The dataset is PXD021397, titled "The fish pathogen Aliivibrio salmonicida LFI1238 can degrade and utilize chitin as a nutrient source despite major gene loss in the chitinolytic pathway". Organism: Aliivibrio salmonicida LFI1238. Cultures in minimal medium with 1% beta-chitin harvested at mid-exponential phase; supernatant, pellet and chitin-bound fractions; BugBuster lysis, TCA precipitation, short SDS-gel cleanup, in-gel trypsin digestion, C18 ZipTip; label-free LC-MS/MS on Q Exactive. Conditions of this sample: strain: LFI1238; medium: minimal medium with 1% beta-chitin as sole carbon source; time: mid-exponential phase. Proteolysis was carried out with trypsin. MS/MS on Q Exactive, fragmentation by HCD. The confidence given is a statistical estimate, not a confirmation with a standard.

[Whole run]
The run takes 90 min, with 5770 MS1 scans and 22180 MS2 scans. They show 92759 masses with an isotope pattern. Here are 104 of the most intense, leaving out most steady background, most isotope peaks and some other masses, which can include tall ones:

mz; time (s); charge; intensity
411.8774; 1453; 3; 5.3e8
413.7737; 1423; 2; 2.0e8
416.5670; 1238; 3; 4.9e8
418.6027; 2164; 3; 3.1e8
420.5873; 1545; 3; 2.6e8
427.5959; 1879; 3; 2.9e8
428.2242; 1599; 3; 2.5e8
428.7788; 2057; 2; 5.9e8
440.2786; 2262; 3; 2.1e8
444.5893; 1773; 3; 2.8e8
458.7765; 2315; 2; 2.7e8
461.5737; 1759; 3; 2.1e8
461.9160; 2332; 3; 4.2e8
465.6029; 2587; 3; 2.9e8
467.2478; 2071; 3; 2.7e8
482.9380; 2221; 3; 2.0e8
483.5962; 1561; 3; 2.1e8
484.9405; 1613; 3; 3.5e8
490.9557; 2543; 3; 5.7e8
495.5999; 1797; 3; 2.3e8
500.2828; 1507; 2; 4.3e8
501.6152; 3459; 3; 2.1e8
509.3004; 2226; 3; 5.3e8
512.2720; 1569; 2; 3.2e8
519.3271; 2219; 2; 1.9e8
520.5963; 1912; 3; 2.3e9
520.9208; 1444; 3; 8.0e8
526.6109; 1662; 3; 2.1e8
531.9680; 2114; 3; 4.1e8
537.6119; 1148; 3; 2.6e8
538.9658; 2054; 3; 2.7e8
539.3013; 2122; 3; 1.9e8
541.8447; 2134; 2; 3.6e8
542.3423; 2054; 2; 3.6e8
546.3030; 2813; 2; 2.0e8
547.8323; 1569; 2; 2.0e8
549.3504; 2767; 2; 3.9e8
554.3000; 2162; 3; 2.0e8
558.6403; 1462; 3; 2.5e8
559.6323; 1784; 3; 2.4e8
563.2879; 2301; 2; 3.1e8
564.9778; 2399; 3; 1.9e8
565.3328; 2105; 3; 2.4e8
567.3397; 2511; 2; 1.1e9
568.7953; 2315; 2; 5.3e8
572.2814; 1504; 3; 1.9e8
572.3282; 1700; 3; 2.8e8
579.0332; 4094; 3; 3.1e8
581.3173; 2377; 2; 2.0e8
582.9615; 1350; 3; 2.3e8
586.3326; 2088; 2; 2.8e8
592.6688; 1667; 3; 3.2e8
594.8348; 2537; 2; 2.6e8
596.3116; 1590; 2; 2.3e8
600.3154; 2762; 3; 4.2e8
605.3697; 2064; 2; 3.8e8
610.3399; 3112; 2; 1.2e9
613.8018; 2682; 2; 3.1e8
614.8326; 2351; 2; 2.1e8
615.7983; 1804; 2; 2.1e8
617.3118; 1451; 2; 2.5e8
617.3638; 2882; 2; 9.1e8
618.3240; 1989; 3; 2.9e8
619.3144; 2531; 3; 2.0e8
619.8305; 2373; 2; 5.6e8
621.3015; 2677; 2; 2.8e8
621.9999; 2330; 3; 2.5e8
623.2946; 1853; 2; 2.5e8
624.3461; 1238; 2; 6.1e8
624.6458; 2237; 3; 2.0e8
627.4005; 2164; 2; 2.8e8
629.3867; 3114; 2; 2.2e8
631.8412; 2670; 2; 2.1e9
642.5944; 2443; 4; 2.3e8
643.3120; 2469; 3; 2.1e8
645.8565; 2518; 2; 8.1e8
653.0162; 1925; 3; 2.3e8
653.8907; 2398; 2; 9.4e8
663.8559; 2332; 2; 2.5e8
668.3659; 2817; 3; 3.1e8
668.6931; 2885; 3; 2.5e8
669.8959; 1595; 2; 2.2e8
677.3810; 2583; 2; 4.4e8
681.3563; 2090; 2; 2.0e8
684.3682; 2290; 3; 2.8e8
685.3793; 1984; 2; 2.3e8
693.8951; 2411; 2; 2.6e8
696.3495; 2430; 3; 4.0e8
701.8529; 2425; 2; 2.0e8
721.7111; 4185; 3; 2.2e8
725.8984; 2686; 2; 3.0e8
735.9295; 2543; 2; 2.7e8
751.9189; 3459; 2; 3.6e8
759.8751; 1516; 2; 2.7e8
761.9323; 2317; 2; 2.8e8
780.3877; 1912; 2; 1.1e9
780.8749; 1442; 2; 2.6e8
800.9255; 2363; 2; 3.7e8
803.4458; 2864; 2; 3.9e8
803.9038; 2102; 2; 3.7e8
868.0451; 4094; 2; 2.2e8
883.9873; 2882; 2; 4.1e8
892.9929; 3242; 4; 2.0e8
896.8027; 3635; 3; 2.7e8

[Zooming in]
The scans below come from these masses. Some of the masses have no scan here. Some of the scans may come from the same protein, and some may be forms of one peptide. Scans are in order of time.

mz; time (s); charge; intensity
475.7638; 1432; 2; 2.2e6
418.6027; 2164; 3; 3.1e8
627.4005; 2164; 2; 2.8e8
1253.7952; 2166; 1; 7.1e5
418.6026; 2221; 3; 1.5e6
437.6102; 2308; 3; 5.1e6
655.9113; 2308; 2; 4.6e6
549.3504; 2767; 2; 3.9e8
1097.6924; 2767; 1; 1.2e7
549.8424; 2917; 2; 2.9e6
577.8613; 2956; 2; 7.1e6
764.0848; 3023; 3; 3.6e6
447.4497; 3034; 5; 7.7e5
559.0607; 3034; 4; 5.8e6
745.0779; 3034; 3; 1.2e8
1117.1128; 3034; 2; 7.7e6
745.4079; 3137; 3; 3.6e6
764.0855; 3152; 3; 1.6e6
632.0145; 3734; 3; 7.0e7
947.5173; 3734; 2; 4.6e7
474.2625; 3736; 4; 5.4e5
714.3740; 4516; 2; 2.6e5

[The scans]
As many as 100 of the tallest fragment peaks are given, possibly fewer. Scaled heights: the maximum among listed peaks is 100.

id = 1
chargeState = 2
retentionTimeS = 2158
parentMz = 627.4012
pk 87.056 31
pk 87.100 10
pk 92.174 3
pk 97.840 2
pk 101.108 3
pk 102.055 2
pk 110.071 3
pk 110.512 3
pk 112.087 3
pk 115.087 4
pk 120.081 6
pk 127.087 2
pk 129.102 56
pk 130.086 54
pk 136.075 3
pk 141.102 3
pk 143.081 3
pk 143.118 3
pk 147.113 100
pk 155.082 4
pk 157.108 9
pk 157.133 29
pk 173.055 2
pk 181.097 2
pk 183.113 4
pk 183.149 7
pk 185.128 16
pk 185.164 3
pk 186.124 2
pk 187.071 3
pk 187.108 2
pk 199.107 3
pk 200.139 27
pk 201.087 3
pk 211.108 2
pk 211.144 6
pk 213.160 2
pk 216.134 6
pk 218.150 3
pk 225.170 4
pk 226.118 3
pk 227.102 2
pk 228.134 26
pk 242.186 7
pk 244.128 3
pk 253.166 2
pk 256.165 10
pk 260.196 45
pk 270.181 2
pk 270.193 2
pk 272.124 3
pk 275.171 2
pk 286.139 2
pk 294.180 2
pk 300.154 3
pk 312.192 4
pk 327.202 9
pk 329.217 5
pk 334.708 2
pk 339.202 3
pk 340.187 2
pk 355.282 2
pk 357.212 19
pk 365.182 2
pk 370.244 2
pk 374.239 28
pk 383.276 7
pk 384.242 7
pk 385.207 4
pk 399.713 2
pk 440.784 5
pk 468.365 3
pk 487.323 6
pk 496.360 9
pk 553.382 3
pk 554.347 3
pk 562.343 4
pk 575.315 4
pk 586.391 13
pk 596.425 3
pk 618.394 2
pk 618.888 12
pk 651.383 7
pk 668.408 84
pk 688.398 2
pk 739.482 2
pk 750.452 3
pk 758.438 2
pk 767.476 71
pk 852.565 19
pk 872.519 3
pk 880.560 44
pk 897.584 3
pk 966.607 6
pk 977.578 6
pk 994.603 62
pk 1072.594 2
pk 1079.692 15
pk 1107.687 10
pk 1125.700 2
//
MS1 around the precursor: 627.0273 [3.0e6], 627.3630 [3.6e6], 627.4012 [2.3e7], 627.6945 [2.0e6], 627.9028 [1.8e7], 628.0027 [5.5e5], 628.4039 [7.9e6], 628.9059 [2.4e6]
Explained peaks:
147.113,y1 +K
260.196,y2 +I
374.239,y3 +N
487.323,y4 +I
586.391,y5 +V
758.438,y7 +GD
270.193,b2 +RL
383.276,b3 +L
496.360,b4 +I
553.382,b5 +G
668.408,b6 +D
334.708,b6 2+
767.476,b7 +V
384.242,b7 2+
880.560,b8 +I
440.784,b8 2+
994.603,b9 +N
1107.687,b10 +I
554.347,b10 2+
129.102,y1-H2O
130.086,y1-NH3
242.186,y2-H2O
357.212,y3-NH3
253.166,b2-NH3
651.383,b6-NH3
750.452,b7-NH3
977.578,b9-NH3
355.282,a3
468.365,a4
739.482,a7
852.565,a8
966.607,a9
1079.692,a10
618.394,parent-H2O 2+
618.888,parent-NH3 2+
173.055,int(GD)
185.164,int(VI-CO)
200.139,int(IN-CO)
213.160,int(VI)
228.134,int(IN)
272.124,int(GDV)
286.139,int(IGD)
327.202,int(VIN)
385.207,int(IGDV)
87.056,immonium N
101.108,immonium K
112.087,immonium R-NH3
Top hit: RLLIGDVINIK - 99%
Protein: Cell wall lytic enzyme (VSAL_I1622, B6EMC4)

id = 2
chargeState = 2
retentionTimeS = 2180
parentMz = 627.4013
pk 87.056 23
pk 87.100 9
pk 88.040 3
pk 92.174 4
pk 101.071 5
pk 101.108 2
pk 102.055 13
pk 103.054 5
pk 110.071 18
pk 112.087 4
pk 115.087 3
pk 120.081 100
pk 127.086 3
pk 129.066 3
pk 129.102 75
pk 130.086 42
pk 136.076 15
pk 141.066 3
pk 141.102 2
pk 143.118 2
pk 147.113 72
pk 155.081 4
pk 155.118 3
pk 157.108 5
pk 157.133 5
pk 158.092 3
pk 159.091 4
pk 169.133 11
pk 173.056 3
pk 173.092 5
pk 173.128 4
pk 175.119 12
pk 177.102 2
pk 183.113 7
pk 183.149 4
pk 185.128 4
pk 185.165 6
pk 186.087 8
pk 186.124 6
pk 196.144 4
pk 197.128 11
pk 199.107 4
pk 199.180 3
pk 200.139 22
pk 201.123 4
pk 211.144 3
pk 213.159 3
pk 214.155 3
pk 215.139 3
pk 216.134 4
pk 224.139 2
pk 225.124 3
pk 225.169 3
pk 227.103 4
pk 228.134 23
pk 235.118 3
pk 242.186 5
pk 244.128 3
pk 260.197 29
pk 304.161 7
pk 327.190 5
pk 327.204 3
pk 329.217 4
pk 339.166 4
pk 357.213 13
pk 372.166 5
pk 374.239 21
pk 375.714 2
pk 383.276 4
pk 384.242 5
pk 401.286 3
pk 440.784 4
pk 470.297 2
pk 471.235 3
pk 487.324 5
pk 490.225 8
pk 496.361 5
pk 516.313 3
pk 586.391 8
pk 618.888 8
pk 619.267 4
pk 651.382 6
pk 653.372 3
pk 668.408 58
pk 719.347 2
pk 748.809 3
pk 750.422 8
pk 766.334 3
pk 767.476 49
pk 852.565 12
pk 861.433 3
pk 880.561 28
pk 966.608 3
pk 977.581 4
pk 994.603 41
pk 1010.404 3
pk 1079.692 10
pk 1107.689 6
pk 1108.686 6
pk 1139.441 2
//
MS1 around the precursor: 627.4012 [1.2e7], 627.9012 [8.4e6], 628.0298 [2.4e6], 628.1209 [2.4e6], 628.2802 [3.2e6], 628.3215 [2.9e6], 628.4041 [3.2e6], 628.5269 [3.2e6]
The same precursor as scan 1 and at about the same time. Recurring here: that scan's b8 2+, b9, b10, y1, y2, y3, y4 and y5.
Explained peaks:
147.113,y1 +K
260.197,y2 +I
374.239,y3 +N
487.324,y4 +I
586.391,y5 +V
383.276,b3 +RLL
496.361,b4 +I
668.408,b6 +GD
767.476,b7 +V
384.242,b7 2+
880.561,b8 +I
440.784,b8 2+
994.603,b9 +N
1107.689,b10 +I
129.102,y1-H2O
130.086,y1-NH3
242.186,y2-H2O
357.213,y3-NH3
470.297,y4-NH3
651.382,b6-NH3
977.581,b9-NH3
852.565,a8
966.608,a9
1079.692,a10
618.888,parent-NH3 2+
173.056,int(GD)
185.165,int(VI-CO)
200.139,int(IN-CO)
213.159,int(VI)
228.134,int(IN)
327.204,int(VIN)
87.056,immonium N
88.040,immonium D
101.108,immonium K
112.087,immonium R-NH3
1108.686,b10 13C
Top hit: RLLIGDVINIK - 99%
Protein: Cell wall lytic enzyme (VSAL_I1622, B6EMC4)

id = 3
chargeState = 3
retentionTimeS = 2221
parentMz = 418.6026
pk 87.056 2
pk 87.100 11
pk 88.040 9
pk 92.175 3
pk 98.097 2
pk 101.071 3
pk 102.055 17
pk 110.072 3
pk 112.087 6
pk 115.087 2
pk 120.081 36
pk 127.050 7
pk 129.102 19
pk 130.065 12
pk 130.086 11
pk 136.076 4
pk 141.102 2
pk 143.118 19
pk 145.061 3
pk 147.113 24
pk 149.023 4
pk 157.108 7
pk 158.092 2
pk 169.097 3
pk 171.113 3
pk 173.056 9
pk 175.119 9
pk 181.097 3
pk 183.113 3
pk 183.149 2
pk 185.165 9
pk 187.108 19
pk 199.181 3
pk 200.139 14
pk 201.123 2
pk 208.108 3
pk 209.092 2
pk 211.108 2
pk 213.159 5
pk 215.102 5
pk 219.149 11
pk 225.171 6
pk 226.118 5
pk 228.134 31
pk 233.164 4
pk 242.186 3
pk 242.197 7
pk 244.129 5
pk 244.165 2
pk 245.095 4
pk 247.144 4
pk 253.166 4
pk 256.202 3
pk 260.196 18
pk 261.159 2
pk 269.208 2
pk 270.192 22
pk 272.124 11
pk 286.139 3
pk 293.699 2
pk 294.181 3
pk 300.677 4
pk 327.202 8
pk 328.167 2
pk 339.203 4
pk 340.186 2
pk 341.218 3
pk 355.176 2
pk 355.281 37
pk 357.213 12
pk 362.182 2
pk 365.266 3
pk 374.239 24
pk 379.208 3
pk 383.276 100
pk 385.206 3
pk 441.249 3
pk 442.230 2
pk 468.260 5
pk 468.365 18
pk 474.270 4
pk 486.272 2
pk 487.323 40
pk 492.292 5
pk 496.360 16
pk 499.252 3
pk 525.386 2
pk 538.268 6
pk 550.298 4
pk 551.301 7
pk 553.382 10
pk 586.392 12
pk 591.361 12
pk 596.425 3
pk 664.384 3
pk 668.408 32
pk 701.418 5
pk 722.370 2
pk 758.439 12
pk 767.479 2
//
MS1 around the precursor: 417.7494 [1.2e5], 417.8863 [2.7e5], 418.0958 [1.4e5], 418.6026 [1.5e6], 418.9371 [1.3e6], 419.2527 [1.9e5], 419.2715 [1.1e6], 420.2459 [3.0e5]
The same neutral mass as scan 1, at another charge. Recurring here: that scan's b6, b7, y1, y2, y3, y4, y5 and y7.
Explained peaks:
147.113,y1 +K
260.196,y2 +I
374.239,y3 +N
487.323,y4 +I
244.165,y4 2+
586.392,y5 +V
293.699,y5 2+
701.418,y6 +D
758.439,y7 +G
270.192,b2 +RL
383.276,b3 +L
496.360,b4 +I
553.382,b5 +G
668.408,b6 +D
767.479,b7 +V
129.102,y1-H2O
130.086,y1-NH3
242.186,y2-H2O
357.213,y3-NH3
253.166,b2-NH3
365.266,b3-H2O
242.197,a2
355.281,a3
468.365,a4
525.386,a5
143.118,int(IG-CO)
145.061,int(GD-CO)
171.113,int(IG)
173.056,int(GD)
185.165,int(VI-CO)
187.108,int(DV-CO)
200.139,int(IN-CO)
213.159,int(VI)
215.102,int(DV)
228.134,int(IN)
272.124,int(GDV)
286.139,int(IGD)
327.202,int(VIN)
341.218,int(INI)
385.206,int(IGDV)
442.230,int(DVIN)
87.056,immonium N
88.040,immonium D
112.087,immonium R-NH3
Top hit: RLLIGDVINIK - 99%
Protein: Cell wall lytic enzyme (VSAL_I1622, B6EMC4)

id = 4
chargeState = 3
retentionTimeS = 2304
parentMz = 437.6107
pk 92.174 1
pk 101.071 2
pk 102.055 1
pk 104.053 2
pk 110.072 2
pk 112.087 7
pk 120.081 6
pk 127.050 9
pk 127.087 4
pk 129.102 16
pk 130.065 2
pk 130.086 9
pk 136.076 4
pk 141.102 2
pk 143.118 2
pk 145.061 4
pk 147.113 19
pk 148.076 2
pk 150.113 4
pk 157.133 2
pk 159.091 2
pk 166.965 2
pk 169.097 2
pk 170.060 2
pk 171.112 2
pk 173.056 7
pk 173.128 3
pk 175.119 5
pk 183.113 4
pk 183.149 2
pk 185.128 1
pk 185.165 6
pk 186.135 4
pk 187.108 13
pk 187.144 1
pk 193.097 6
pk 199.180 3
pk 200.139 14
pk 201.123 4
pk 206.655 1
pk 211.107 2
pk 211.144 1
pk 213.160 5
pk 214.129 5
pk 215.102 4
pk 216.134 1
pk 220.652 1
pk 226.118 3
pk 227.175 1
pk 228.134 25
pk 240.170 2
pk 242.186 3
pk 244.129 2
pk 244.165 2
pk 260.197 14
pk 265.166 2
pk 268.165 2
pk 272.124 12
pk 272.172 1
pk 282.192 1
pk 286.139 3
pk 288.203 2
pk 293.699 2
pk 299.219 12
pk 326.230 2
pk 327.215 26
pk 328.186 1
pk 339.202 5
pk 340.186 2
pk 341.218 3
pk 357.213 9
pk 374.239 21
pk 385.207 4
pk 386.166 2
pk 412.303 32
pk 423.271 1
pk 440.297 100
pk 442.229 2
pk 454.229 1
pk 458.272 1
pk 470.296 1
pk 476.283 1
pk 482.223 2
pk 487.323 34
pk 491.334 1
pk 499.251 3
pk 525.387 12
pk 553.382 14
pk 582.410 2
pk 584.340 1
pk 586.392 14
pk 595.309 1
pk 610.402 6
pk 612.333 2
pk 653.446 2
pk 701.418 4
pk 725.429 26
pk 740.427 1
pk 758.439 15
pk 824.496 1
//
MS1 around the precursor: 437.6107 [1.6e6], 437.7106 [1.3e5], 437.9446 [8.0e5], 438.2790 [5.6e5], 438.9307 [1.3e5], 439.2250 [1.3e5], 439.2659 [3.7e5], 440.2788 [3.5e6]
Against scan 2, the neutral mass is about 57.02 Da heavier. Recurring here: that scan's y1, y2, y3, y4 and y5. Moved by the same mass: scan 2's b3 to 440.297, b4 to 553.382, b6 to 725.429, b7 to 824.496.
Explained peaks:
147.113,y1 +K
260.197,y2 +I
374.239,y3 +N
487.323,y4 +I
244.165,y4 2+
586.392,y5 +V
293.699,y5 2+
701.418,y6 +D
758.439,y7 +G
214.129,b1 +[+57.0215]-R
327.215,b2 +L
440.297,b3 +L
220.652,b3 2+
553.382,b4 +I
610.402,b5 +G
725.429,b6 +D
824.496,b7 +V
129.102,y1-H2O
130.086,y1-NH3
242.186,y2-H2O
357.213,y3-NH3
470.296,y4-NH3
740.427,y7-H2O
423.271,b3-NH3
186.135,a1
299.219,a2
412.303,a3
525.387,a4
582.410,a5
143.118,int(IG-CO)
145.061,int(GD-CO)
171.112,int(IG)
173.056,int(GD)
185.165,int(VI-CO)
187.108,int(DV-CO)
199.180,int(LL-CO)
200.139,int(IN-CO)
213.160,int(VI)
215.102,int(DV)
227.175,int(LL)
228.134,int(IN)
272.124,int(GDV)
286.139,int(IGD)
328.186,int(DVI)
341.218,int(INI)
385.207,int(IGDV)
442.229,int(DVIN)
112.087,immonium R-NH3
Top hit: [+57.0215]-RLLIGDVINIK - 85%
Protein: Cell wall lytic enzyme (VSAL_I1622, B6EMC4)

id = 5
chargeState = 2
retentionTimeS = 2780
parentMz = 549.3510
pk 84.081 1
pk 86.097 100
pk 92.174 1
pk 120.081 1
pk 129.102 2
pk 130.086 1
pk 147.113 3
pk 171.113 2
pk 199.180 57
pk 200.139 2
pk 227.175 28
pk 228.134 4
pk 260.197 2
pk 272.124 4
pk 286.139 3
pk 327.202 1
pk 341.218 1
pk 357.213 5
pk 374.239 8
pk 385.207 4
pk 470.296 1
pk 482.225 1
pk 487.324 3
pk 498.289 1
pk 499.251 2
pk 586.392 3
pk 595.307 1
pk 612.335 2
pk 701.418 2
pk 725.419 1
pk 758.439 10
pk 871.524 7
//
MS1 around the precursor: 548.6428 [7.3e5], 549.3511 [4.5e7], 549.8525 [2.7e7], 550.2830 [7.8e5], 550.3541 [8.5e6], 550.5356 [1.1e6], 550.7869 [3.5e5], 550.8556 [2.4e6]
Relative to scan 3, this peptide measures about 156.10 Da lighter. Shared peaks include scan 3's y1, y2, y3, y4, y5, y6 and y7. Shifted by that mass: scan 3's b3 to 227.175 (b2 here).
Explained peaks:
147.113,y1 +K
260.197,y2 +I
374.239,y3 +N
487.324,y4 +I
586.392,y5 +V
701.418,y6 +D
758.439,y7 +G
871.524,y8 +I
227.175,b2 +LL
129.102,y1-H2O
130.086,y1-NH3
357.213,y3-NH3
470.296,y4-NH3
199.180,a2
171.113,int(IG)
200.139,int(IN-CO)
228.134,int(IN)
272.124,int(GDV)
286.139,int(IGD)
327.202,int(VIN)
341.218,int(INI)
385.207,int(IGDV)
84.081,immonium K-NH3
86.097,immonium L/I
Top hit: LLIGDVINIK - 99%
Protein: Cell wall lytic enzyme (VSAL_I1622, B6EMC4)

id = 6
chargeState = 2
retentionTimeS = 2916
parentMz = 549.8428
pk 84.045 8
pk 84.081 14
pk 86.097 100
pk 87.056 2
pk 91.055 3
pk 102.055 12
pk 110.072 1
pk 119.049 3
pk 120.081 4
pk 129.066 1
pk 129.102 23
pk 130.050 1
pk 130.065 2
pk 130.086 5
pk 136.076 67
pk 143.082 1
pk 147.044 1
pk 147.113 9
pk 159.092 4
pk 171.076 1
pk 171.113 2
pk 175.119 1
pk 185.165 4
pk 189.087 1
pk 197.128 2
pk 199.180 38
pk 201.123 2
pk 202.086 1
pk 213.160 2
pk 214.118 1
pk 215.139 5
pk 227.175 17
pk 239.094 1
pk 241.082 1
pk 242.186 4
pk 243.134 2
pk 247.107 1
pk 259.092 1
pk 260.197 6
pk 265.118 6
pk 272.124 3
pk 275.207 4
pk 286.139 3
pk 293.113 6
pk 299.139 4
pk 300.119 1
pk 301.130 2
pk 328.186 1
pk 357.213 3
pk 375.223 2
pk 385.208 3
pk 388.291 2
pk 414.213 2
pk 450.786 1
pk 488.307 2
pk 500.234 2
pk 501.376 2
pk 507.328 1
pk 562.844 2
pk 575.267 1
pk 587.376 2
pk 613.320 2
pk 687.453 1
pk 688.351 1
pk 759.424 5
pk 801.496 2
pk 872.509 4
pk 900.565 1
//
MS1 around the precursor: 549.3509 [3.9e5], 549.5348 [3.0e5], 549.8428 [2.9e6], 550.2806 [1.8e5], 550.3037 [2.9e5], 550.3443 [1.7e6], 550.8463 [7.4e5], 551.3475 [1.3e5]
Against scan 5, the neutral mass is about 0.98 Da heavier. The peaks in common include scan 5's b2, y1 and y2. Moved by the same mass: that scan's y3 to 375.223, y4 to 488.307, y5 to 587.376, y7 to 759.424, y8 to 872.509.
Explained peaks:
147.113,y1 +K
260.197,y2 +I
375.223,y3 +N[+0.9840]
488.307,y4 +I
587.376,y5 +V
759.424,y7 +GD
872.509,y8 +I
227.175,b2 +LL
129.102,y1-H2O
130.086,y1-NH3
242.186,y2-H2O
357.213,y3-H2O
199.180,a2
171.113,int(IG)
185.165,int(VI-CO)
213.160,int(VI)
272.124,int(GDV)
286.139,int(IGD)
328.186,int(DVI)
385.208,int(IGDV)
84.081,immonium K-NH3
86.097,immonium L/I
Top hit: LLIGDVIN[+0.9840]IK - 95%
Protein: Cell wall lytic enzyme (VSAL_I1622, B6EMC4)

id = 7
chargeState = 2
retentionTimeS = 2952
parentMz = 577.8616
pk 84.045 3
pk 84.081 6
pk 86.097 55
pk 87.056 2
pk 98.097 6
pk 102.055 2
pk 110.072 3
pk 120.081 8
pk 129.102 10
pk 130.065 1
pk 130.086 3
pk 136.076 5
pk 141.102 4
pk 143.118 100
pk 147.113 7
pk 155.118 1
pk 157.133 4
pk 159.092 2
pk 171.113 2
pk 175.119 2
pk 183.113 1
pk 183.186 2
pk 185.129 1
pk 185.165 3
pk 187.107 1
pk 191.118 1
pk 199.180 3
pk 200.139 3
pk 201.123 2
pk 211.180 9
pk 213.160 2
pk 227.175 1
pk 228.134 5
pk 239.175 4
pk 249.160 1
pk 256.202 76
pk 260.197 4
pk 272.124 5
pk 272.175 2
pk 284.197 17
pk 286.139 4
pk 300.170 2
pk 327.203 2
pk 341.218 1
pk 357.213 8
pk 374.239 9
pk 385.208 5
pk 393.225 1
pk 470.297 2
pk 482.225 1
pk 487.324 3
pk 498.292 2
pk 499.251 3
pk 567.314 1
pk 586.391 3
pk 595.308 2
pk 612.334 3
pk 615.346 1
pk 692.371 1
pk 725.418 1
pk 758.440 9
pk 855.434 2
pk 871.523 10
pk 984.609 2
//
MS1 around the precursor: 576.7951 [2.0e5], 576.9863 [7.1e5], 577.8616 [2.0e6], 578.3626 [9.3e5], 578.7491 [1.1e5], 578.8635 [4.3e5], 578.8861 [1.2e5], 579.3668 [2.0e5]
Against scan 5, this peptide measures about 57.02 Da heavier. Shared peaks include scan 5's y1, y2, y3, y4, y5, y7 and y8. Shifted by that mass: scan 5's b2 to 284.197.
Explained peaks:
147.113,y1 +K
260.197,y2 +I
374.239,y3 +N
487.324,y4 +I
586.391,y5 +V
758.440,y7 +GD
871.523,y8 +I
984.609,y9 +L
171.113,b1 +[+57.0215]-L
284.197,b2 +L
129.102,y1-H2O
130.086,y1-NH3
357.213,y3-NH3
470.297,y4-NH3
143.118,a1
256.202,a2
185.165,int(VI-CO)
199.180,int(LI-CO)
200.139,int(IN-CO)
213.160,int(VI)
227.175,int(LI)
228.134,int(IN)
272.124,int(GDV)
286.139,int(IGD)
327.203,int(VIN)
341.218,int(INI)
385.208,int(IGDV)
84.081,immonium K-NH3
86.097,immonium L/I
87.056,immonium N
Top hit: [+57.0215]-LLIGDVINIK - 90%
Protein: Cell wall lytic enzyme (VSAL_I1622, B6EMC4)

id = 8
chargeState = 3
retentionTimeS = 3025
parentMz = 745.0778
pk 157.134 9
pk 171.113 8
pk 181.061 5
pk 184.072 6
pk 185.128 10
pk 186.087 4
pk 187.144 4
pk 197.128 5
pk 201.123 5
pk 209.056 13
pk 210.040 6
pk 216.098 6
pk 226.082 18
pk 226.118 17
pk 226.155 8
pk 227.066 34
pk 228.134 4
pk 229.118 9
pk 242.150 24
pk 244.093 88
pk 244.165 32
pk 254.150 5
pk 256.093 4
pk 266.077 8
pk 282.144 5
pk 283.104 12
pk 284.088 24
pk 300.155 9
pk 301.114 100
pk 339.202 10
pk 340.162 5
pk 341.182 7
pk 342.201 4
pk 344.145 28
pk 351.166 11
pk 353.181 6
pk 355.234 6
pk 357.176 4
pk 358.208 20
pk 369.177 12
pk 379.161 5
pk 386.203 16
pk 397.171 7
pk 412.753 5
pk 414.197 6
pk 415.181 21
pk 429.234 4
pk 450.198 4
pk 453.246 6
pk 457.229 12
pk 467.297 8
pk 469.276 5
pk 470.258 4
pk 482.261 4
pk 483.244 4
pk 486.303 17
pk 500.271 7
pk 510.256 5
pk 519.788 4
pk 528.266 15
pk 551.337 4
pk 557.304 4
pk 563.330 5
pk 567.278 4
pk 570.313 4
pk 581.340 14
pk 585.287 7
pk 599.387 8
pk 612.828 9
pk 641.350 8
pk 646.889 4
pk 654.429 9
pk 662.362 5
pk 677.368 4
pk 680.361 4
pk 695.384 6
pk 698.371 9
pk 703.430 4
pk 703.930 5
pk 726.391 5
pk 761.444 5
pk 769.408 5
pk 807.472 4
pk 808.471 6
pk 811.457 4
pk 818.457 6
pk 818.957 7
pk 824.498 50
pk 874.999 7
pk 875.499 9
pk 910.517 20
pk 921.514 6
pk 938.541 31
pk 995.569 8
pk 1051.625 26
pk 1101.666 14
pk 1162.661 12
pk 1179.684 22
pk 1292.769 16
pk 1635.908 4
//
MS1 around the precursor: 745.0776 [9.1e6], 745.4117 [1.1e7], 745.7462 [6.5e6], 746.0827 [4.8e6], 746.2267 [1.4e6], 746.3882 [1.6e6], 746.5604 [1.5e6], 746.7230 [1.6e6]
Explained peaks:
244.165,y2 +PK
358.208,y3 +N
486.303,y4 +K
599.387,y5 +I
824.498,y7 +PQ
412.753,y7 2+
938.541,y8 +N
1051.625,y9 +L
1179.684,y10 +Q
1292.769,y11 +L
646.889,y11 2+
703.430,y12 2+ +L
1635.908,y14 +DD
818.457,y14 2+
874.999,y15 2+ +L
910.517,y16 2+ +A
995.569,y18 2+ +GI
244.093,b2 +DQ
301.114,b3 +G
414.197,b4 +I
226.155,y2-H2O
341.182,y3-NH3
469.276,y4-NH3
807.472,y7-NH3
921.514,y8-NH3
1162.661,y10-NH3
226.082,b2-H2O
227.066,b2-NH3
283.104,b3-H2O
284.088,b3-NH3
397.171,b4-NH3
216.098,a2
386.203,a4
157.134,int(IA-CO)
171.113,int(GI)
185.128,int(IA)
186.087,int(QG)
201.123,int(LD-CO)
226.118,int(PQ)
228.134,int(LN)
229.118,int(LD)
242.150,int(LQ)
300.155,int(ALD)
339.202,int(PQI)
340.162,int(NPQ)
342.201,int(DLL)
344.145,int(LDD)
355.234,int(LLQ)
415.181,int(ALDD)
453.246,int(QLNP)
457.229,int(LDDL)
467.297,int(PQIK)
470.258,int(DLLQ)
581.340,int(PQIKN)
703.930,y12 2+ 13C
818.957,y14 2+ 13C
875.499,y15 2+ 13C
Top hit: DQGIALDDLLQLNPQIKNPK - 99%
Protein: Cell wall lytic enzyme (VSAL_I1622, B6EMC4)

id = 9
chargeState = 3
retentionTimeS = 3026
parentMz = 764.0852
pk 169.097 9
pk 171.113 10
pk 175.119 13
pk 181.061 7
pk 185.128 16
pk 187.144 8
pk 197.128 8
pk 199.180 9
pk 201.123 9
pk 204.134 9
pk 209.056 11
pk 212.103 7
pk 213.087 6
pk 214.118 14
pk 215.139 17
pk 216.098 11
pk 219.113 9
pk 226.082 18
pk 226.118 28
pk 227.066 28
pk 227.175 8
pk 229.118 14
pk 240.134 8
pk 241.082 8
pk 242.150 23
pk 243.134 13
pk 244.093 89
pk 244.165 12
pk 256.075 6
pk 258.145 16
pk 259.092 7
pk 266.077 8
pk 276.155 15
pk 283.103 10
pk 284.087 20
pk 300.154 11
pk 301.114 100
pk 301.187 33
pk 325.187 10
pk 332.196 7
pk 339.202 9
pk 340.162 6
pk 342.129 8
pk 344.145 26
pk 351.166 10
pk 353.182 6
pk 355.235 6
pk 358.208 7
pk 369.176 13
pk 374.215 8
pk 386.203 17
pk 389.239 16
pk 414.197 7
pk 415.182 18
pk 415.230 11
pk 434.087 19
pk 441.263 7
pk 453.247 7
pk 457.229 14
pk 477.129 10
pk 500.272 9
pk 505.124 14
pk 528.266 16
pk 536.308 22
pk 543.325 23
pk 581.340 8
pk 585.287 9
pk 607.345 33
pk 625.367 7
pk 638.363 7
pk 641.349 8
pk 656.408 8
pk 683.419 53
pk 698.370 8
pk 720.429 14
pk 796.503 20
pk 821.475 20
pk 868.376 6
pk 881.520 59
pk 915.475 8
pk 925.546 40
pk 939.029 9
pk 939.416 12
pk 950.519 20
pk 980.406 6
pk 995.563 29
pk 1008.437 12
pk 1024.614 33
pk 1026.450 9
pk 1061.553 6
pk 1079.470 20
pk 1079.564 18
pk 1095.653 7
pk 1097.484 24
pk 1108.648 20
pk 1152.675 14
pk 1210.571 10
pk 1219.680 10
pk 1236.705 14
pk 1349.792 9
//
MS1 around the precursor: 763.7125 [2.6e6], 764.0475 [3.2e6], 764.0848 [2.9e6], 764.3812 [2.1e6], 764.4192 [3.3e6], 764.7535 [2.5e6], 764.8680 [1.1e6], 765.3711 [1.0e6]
Compared with scan 8, the neutral mass is about 57.02 Da heavier. Shared peaks include scan 8's b2, b3 and b4. Moved by the same mass: that scan's y2 to 301.187, y3 to 415.230, y4 to 543.325, y5 to 656.408, y7 to 881.520.
Explained peaks:
204.134,y1 +K[+57.0215]
301.187,y2 +P
415.230,y3 +N
543.325,y4 +K
656.408,y5 +I
881.520,y7 +PQ
441.263,y7 2+
995.563,y8 +N
1108.648,y9 +L
1236.705,y10 +Q
1349.792,y11 +L
939.029,y16 2+
244.093,b2 +DQ
301.114,b3 +G
414.197,b4 +I
1219.680,y10-NH3
226.082,b2-H2O
227.066,b2-NH3
283.103,b3-H2O
284.087,b3-NH3
216.098,a2
386.203,a4
242.150,int(GIA)
300.154,int(ALD)
325.187,int(LNP)
339.202,int(PQI)
340.162,int(NPQ)
344.145,int(LDD)
355.235,int(LLQ)
415.182,int(ALDD)
453.247,int(QLNP)
457.229,int(LDDL)
581.340,int(PQIKN)
Top hit: DQGIALDDLLQLNPQIKNPK[+57.0215] - 50% / DQGIALDDLLQLNPQIK[+57.0215]NPK - 20%
Too few site-determining ions to place the modification firmly.
Protein: Cell wall lytic enzyme (VSAL_I1622, B6EMC4), if the peptide is right

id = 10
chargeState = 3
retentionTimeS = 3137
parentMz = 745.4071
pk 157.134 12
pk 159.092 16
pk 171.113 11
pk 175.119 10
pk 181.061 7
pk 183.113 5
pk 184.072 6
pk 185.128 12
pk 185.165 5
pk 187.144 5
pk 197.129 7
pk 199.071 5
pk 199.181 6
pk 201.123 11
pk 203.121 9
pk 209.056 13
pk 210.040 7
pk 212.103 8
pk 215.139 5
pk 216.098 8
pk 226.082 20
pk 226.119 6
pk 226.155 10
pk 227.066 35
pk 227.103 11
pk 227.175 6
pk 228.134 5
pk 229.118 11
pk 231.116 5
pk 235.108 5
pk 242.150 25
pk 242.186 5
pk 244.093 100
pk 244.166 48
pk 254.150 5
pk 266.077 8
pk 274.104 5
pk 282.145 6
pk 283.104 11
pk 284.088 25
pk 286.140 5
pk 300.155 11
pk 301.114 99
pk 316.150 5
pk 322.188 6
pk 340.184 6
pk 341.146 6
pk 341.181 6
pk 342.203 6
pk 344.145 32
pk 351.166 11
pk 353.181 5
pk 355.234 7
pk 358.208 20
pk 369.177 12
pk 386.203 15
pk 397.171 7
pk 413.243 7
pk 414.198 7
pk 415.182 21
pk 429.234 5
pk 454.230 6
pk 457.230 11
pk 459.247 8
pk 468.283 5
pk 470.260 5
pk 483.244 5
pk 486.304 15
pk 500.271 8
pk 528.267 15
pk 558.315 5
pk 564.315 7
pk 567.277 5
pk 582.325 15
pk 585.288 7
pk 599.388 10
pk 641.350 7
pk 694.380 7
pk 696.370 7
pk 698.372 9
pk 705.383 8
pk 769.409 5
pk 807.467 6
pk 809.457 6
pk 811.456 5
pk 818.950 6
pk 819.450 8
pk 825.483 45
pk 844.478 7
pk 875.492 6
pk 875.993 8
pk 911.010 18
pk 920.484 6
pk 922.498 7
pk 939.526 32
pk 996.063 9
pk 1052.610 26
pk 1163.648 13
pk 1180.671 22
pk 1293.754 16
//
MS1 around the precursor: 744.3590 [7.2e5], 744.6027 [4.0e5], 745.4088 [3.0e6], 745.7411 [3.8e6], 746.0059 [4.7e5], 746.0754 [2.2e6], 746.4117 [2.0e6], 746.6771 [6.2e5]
Relative to scan 8, the neutral mass is about 0.99 Da heavier. Recurring here: that scan's b2, b3, b4, y2, y3, y4 and y5. Shifted by that mass, divided by the ion's charge: that scan's y7 to 825.483, y7 2+ to 413.243, y8 to 939.526, y9 to 1052.610, y10 to 1180.671.
Explained peaks:
244.166,y2 +PK
358.208,y3 +N
486.304,y4 +K
599.388,y5 +I
825.483,y7 +PQ[+0.9840]
413.243,y7 2+
939.526,y8 +N
1052.610,y9 +L
1180.671,y10 +Q
1293.754,y11 +L
818.950,y14 2+ +DDL
875.492,y15 2+ +L
911.010,y16 2+ +A
996.063,y18 2+ +GI
244.093,b2 +DQ
301.114,b3 +G
414.198,b4 +I
226.155,y2-H2O
341.181,y3-NH3
922.498,y8-NH3
1163.648,y10-NH3
582.325,y10-NH3 2+
226.082,b2-H2O
227.066,b2-NH3
283.104,b3-H2O
284.088,b3-NH3
397.171,b4-NH3
216.098,a2
386.203,a4
157.134,int(IA-CO)
171.113,int(GI)
185.128,int(IA)
199.181,int(LL-CO)
201.123,int(LD-CO)
212.103,int(NP)
227.103,int(PQ[+0.9840])
227.175,int(LL)
228.134,int(LN)
229.118,int(LD)
242.150,int(LQ)
242.186,int(IK)
300.155,int(ALD)
340.184,int(PQ[+0.9840]I)
341.146,int(NPQ[+0.9840])
342.203,int(DLL)
344.145,int(LDD)
355.234,int(LLQ)
415.182,int(ALDD)
454.230,int(LNPQ[+0.9840])
457.230,int(LDDL)
468.283,int(PQ[+0.9840]IK)
470.260,int(DLLQ)
819.450,y14 2+ 13C
875.993,y15 2+ 13C
Top hit: DQGIALDDLLQLNPQ[+0.9840]IKNPK - 98%
Protein: Cell wall lytic enzyme (VSAL_I1622, B6EMC4)

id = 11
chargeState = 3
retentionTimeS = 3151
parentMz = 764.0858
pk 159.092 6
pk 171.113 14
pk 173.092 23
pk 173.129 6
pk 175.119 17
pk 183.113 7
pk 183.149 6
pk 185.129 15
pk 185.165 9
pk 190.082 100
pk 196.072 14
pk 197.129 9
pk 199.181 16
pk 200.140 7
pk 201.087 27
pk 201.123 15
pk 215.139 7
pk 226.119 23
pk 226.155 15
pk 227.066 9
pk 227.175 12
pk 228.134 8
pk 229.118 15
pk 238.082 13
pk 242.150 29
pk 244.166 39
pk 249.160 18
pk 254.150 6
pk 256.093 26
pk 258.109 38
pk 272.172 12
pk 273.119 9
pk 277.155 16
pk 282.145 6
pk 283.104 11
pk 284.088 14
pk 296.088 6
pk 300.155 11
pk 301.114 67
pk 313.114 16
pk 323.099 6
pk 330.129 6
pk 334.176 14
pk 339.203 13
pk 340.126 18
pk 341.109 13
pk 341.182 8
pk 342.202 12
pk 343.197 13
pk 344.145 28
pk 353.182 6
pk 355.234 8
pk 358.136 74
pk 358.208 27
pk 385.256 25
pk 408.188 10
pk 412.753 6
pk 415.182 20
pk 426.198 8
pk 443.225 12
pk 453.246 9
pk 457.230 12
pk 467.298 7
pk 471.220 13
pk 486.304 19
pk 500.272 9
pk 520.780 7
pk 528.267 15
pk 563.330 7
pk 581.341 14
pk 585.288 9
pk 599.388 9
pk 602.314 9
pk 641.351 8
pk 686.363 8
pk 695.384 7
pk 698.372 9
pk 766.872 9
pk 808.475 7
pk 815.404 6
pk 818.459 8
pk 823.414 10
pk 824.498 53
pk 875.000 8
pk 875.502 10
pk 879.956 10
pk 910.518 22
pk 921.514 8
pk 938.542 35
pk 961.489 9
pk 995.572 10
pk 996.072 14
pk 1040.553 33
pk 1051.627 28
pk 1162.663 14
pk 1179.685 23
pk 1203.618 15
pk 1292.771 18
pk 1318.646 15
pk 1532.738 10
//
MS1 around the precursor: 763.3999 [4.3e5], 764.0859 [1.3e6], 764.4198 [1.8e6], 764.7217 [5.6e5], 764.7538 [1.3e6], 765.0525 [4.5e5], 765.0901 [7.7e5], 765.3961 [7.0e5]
Against scan 8, this peptide measures about 57.02 Da heavier. Shared peaks include that scan's y8, y9, y10, y11, y14 2+, y15 2+, y16 2+ and y18 2+. Moved by the same mass: scan 8's b2 to 301.114, b3 to 358.136, b4 to 471.220.
Explained peaks:
244.166,y2 +PK
358.208,y3 +N
486.304,y4 +K
599.388,y5 +I
824.498,y7 +PQ
412.753,y7 2+
938.542,y8 +N
1051.627,y9 +L
1179.685,y10 +Q
1292.771,y11 +L
818.459,y14 2+ +DDL
875.000,y15 2+ +L
910.518,y16 2+ +A
995.572,y18 2+ +GI
301.114,b2 +[+57.0215]-DQ
358.136,b3 +G
471.220,b4 +I
226.155,y2-H2O
341.182,y3-NH3
921.514,y8-NH3
1162.663,y10-NH3
283.104,b2-H2O
284.088,b2-NH3
340.126,b3-H2O
341.109,b3-NH3
273.119,a2
443.225,a4
242.150,int(GIA)
300.155,int(ALD)
339.203,int(PQI)
342.202,int(DLL)
344.145,int(LDD)
355.234,int(LLQ)
415.182,int(ALDD)
453.246,int(QLNP)
457.230,int(LDDL)
467.298,int(PQIK)
581.341,int(PQIKN)
875.502,y15 2+ 13C
996.072,y18 2+ 13C
Top hit: [+57.0215]-DQGIALDDLLQLNPQIKNPK - 60% / D[+57.0215]QGIALDDLLQLNPQIKNPK - 10%
Too few site-determining ions to place the modification firmly.
Protein: Cell wall lytic enzyme (VSAL_I1622, B6EMC4), if the peptide is right

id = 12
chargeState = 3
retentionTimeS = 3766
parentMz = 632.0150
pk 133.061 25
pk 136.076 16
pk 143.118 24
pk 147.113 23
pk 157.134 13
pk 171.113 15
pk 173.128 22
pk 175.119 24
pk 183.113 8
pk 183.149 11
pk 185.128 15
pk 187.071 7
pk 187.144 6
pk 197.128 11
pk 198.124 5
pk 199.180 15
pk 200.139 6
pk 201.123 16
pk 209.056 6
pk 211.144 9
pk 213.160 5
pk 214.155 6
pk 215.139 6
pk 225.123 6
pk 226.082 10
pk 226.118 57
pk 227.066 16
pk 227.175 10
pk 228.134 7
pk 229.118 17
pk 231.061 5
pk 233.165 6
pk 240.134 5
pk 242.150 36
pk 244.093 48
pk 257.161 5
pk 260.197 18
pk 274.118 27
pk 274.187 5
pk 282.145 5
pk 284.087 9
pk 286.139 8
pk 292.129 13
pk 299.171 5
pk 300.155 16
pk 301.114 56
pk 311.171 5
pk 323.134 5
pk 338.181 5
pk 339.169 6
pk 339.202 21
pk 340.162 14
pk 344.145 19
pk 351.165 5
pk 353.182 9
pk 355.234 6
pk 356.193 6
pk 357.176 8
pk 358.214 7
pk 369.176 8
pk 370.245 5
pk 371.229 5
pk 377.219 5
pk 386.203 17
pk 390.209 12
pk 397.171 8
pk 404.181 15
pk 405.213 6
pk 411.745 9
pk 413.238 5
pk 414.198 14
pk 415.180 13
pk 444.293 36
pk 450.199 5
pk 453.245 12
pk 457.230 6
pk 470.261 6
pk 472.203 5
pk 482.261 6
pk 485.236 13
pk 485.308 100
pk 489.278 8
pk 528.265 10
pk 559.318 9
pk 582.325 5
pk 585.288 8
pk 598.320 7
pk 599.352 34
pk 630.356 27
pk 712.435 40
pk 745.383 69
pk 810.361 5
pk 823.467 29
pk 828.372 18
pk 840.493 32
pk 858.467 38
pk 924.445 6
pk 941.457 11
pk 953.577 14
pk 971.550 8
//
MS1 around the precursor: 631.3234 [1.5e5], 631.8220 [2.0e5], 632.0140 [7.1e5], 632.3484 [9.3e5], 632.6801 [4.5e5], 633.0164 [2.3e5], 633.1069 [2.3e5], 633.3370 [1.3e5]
Compared with scan 8, this peptide measures about 339.19 Da lighter. Shared peaks include scan 8's b2, b3 and b4. Shifted by that mass: that scan's y4 to 147.113 (y1 here), y5 to 260.197 (y2 here), y7 to 485.308 (y4 here), y8 to 599.352 (y5 here), y9 to 712.435 (y6 here).
Explained peaks:
147.113,y1 +K
260.197,y2 +I
485.308,y4 +PQ
599.352,y5 +N
712.435,y6 +L
840.493,y7 +Q
953.577,y8 +L
244.093,b2 +DQ
301.114,b3 +G
414.198,b4 +I
485.236,b5 +A
598.320,b6 +L
828.372,b8 +DD
941.457,b9 +L
370.245,y3-H2O
371.229,y3-NH3
582.325,y5-NH3
823.467,y7-NH3
226.082,b2-H2O
227.066,b2-NH3
284.087,b3-NH3
397.171,b4-NH3
810.361,b8-H2O
386.203,a4
242.150,int(GIA)
299.171,int(QGI)
300.155,int(ALD)
339.202,int(PQI)
340.162,int(NPQ)
344.145,int(LDD)
355.234,int(LLQ)
356.193,int(QLN)
413.238,int(IALD)
415.180,int(ALDD)
453.245,int(QLNP)
457.230,int(LDDL)
470.261,int(DLLQ)
Top hit: DQGIALDDLLQLNPQIK - 99%
Protein: Cell wall lytic enzyme (VSAL_I1622, B6EMC4)

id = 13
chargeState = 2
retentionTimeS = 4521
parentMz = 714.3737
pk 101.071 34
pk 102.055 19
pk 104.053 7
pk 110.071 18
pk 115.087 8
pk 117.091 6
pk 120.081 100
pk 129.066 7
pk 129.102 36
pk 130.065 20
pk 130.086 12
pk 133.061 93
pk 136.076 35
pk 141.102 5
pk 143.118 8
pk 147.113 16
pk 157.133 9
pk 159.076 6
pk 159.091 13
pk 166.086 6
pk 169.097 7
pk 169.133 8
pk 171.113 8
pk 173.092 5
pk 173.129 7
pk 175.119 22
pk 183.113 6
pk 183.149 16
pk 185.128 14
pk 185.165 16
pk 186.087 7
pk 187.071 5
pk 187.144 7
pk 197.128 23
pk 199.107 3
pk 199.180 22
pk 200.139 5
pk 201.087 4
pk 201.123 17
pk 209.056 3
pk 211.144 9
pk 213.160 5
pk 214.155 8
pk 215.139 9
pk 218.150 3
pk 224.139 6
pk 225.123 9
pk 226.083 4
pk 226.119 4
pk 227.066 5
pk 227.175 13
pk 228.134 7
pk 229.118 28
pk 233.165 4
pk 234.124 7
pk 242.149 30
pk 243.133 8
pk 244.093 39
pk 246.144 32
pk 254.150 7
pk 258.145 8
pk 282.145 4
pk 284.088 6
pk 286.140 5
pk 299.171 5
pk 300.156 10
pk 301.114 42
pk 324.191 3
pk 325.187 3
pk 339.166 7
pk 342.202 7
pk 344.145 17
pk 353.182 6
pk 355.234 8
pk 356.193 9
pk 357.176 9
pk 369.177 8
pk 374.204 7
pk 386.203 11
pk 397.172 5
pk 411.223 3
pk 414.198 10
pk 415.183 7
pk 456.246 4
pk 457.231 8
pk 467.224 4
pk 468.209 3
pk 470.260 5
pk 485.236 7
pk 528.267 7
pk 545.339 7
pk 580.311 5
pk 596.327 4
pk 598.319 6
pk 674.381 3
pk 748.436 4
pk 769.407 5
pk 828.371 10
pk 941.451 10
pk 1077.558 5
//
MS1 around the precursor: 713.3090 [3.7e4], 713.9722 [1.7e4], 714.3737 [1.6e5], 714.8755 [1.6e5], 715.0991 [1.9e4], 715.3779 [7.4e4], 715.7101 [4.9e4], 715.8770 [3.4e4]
Against scan 12, this peptide measures about 466.29 Da lighter. Shared peaks include that scan's b2, b3, b4, b5, b6, b8 and b9. Moved by the same mass: scan 12's y5 to 133.061 (y1 here), y6 to 246.144 (y2 here), y7 to 374.204 (y3 here).
Explained peaks:
133.061,y1 +N
246.144,y2 +L
374.204,y3 +Q
244.093,b2 +DQ
301.114,b3 +G
414.198,b4 +I
485.236,b5 +A
598.319,b6 +L
828.371,b8 +DD
941.451,b9 +L
228.134,y2-H2O
229.118,y2-NH3
356.193,y3-H2O
357.176,y3-NH3
470.260,y4-NH3
226.083,b2-H2O
227.066,b2-NH3
284.088,b3-NH3
397.172,b4-NH3
467.224,b5-H2O
468.209,b5-NH3
580.311,b6-H2O
386.203,a4
242.149,int(GIA)
299.171,int(QGI)
300.156,int(ALD)
342.202,int(DLL)
344.145,int(LDD)
355.234,int(LLQ)
415.183,int(ALDD)
457.231,int(LDDL)
101.071,immonium Q
Top hit: DQGIALDDLLQLN - 99%
Protein: Cell wall lytic enzyme (VSAL_I1622, B6EMC4)

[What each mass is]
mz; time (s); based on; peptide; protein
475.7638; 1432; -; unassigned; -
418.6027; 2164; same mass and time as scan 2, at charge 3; RLLIGDVINIK; Cell wall lytic enzyme (B6EMC4)
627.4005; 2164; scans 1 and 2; RLLIGDVINIK; Cell wall lytic enzyme (B6EMC4)
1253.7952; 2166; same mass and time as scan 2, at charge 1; RLLIGDVINIK; Cell wall lytic enzyme (B6EMC4)
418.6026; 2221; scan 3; RLLIGDVINIK; Cell wall lytic enzyme (B6EMC4)
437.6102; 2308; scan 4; [+57.0215]-RLLIGDVINIK; Cell wall lytic enzyme (B6EMC4)
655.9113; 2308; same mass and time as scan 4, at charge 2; [+57.0215]-RLLIGDVINIK; Cell wall lytic enzyme (B6EMC4)
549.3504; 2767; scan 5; LLIGDVINIK; Cell wall lytic enzyme (B6EMC4)
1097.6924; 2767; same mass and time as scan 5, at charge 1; LLIGDVINIK; Cell wall lytic enzyme (B6EMC4)
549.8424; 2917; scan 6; LLIGDVIN[+0.9840]IK; Cell wall lytic enzyme (B6EMC4)
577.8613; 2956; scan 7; [+57.0215]-LLIGDVINIK; Cell wall lytic enzyme (B6EMC4)
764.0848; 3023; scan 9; DQGIALDDLLQLNPQIKNPK[+57.0215] (uncertain); Cell wall lytic enzyme (B6EMC4), if the peptide is right
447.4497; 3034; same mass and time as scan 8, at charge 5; DQGIALDDLLQLNPQIKNPK; Cell wall lytic enzyme (B6EMC4)
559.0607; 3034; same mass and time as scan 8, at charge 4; DQGIALDDLLQLNPQIKNPK; Cell wall lytic enzyme (B6EMC4)
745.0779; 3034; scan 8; DQGIALDDLLQLNPQIKNPK; Cell wall lytic enzyme (B6EMC4)
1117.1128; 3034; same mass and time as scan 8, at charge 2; DQGIALDDLLQLNPQIKNPK; Cell wall lytic enzyme (B6EMC4)
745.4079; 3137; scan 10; DQGIALDDLLQLNPQ[+0.9840]IKNPK; Cell wall lytic enzyme (B6EMC4)
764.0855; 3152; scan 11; [+57.0215]-DQGIALDDLLQLNPQIKNPK (uncertain); Cell wall lytic enzyme (B6EMC4), if the peptide is right
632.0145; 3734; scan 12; DQGIALDDLLQLNPQIK; Cell wall lytic enzyme (B6EMC4)
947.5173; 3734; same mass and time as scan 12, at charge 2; DQGIALDDLLQLNPQIK; Cell wall lytic enzyme (B6EMC4)
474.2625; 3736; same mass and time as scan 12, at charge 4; DQGIALDDLLQLNPQIK; Cell wall lytic enzyme (B6EMC4)
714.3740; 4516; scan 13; DQGIALDDLLQLN; Cell wall lytic enzyme (B6EMC4)

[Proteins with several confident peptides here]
- Scans 1, 2, 3, 4, 5, 6, 7, 8, 10, 12 and 13: 5 peptides of Cell wall lytic enzyme (VSAL_I1622, B6EMC4). These scans cover residues 106-136 of its 136 residues. Scans 9 and 11 may belong here too.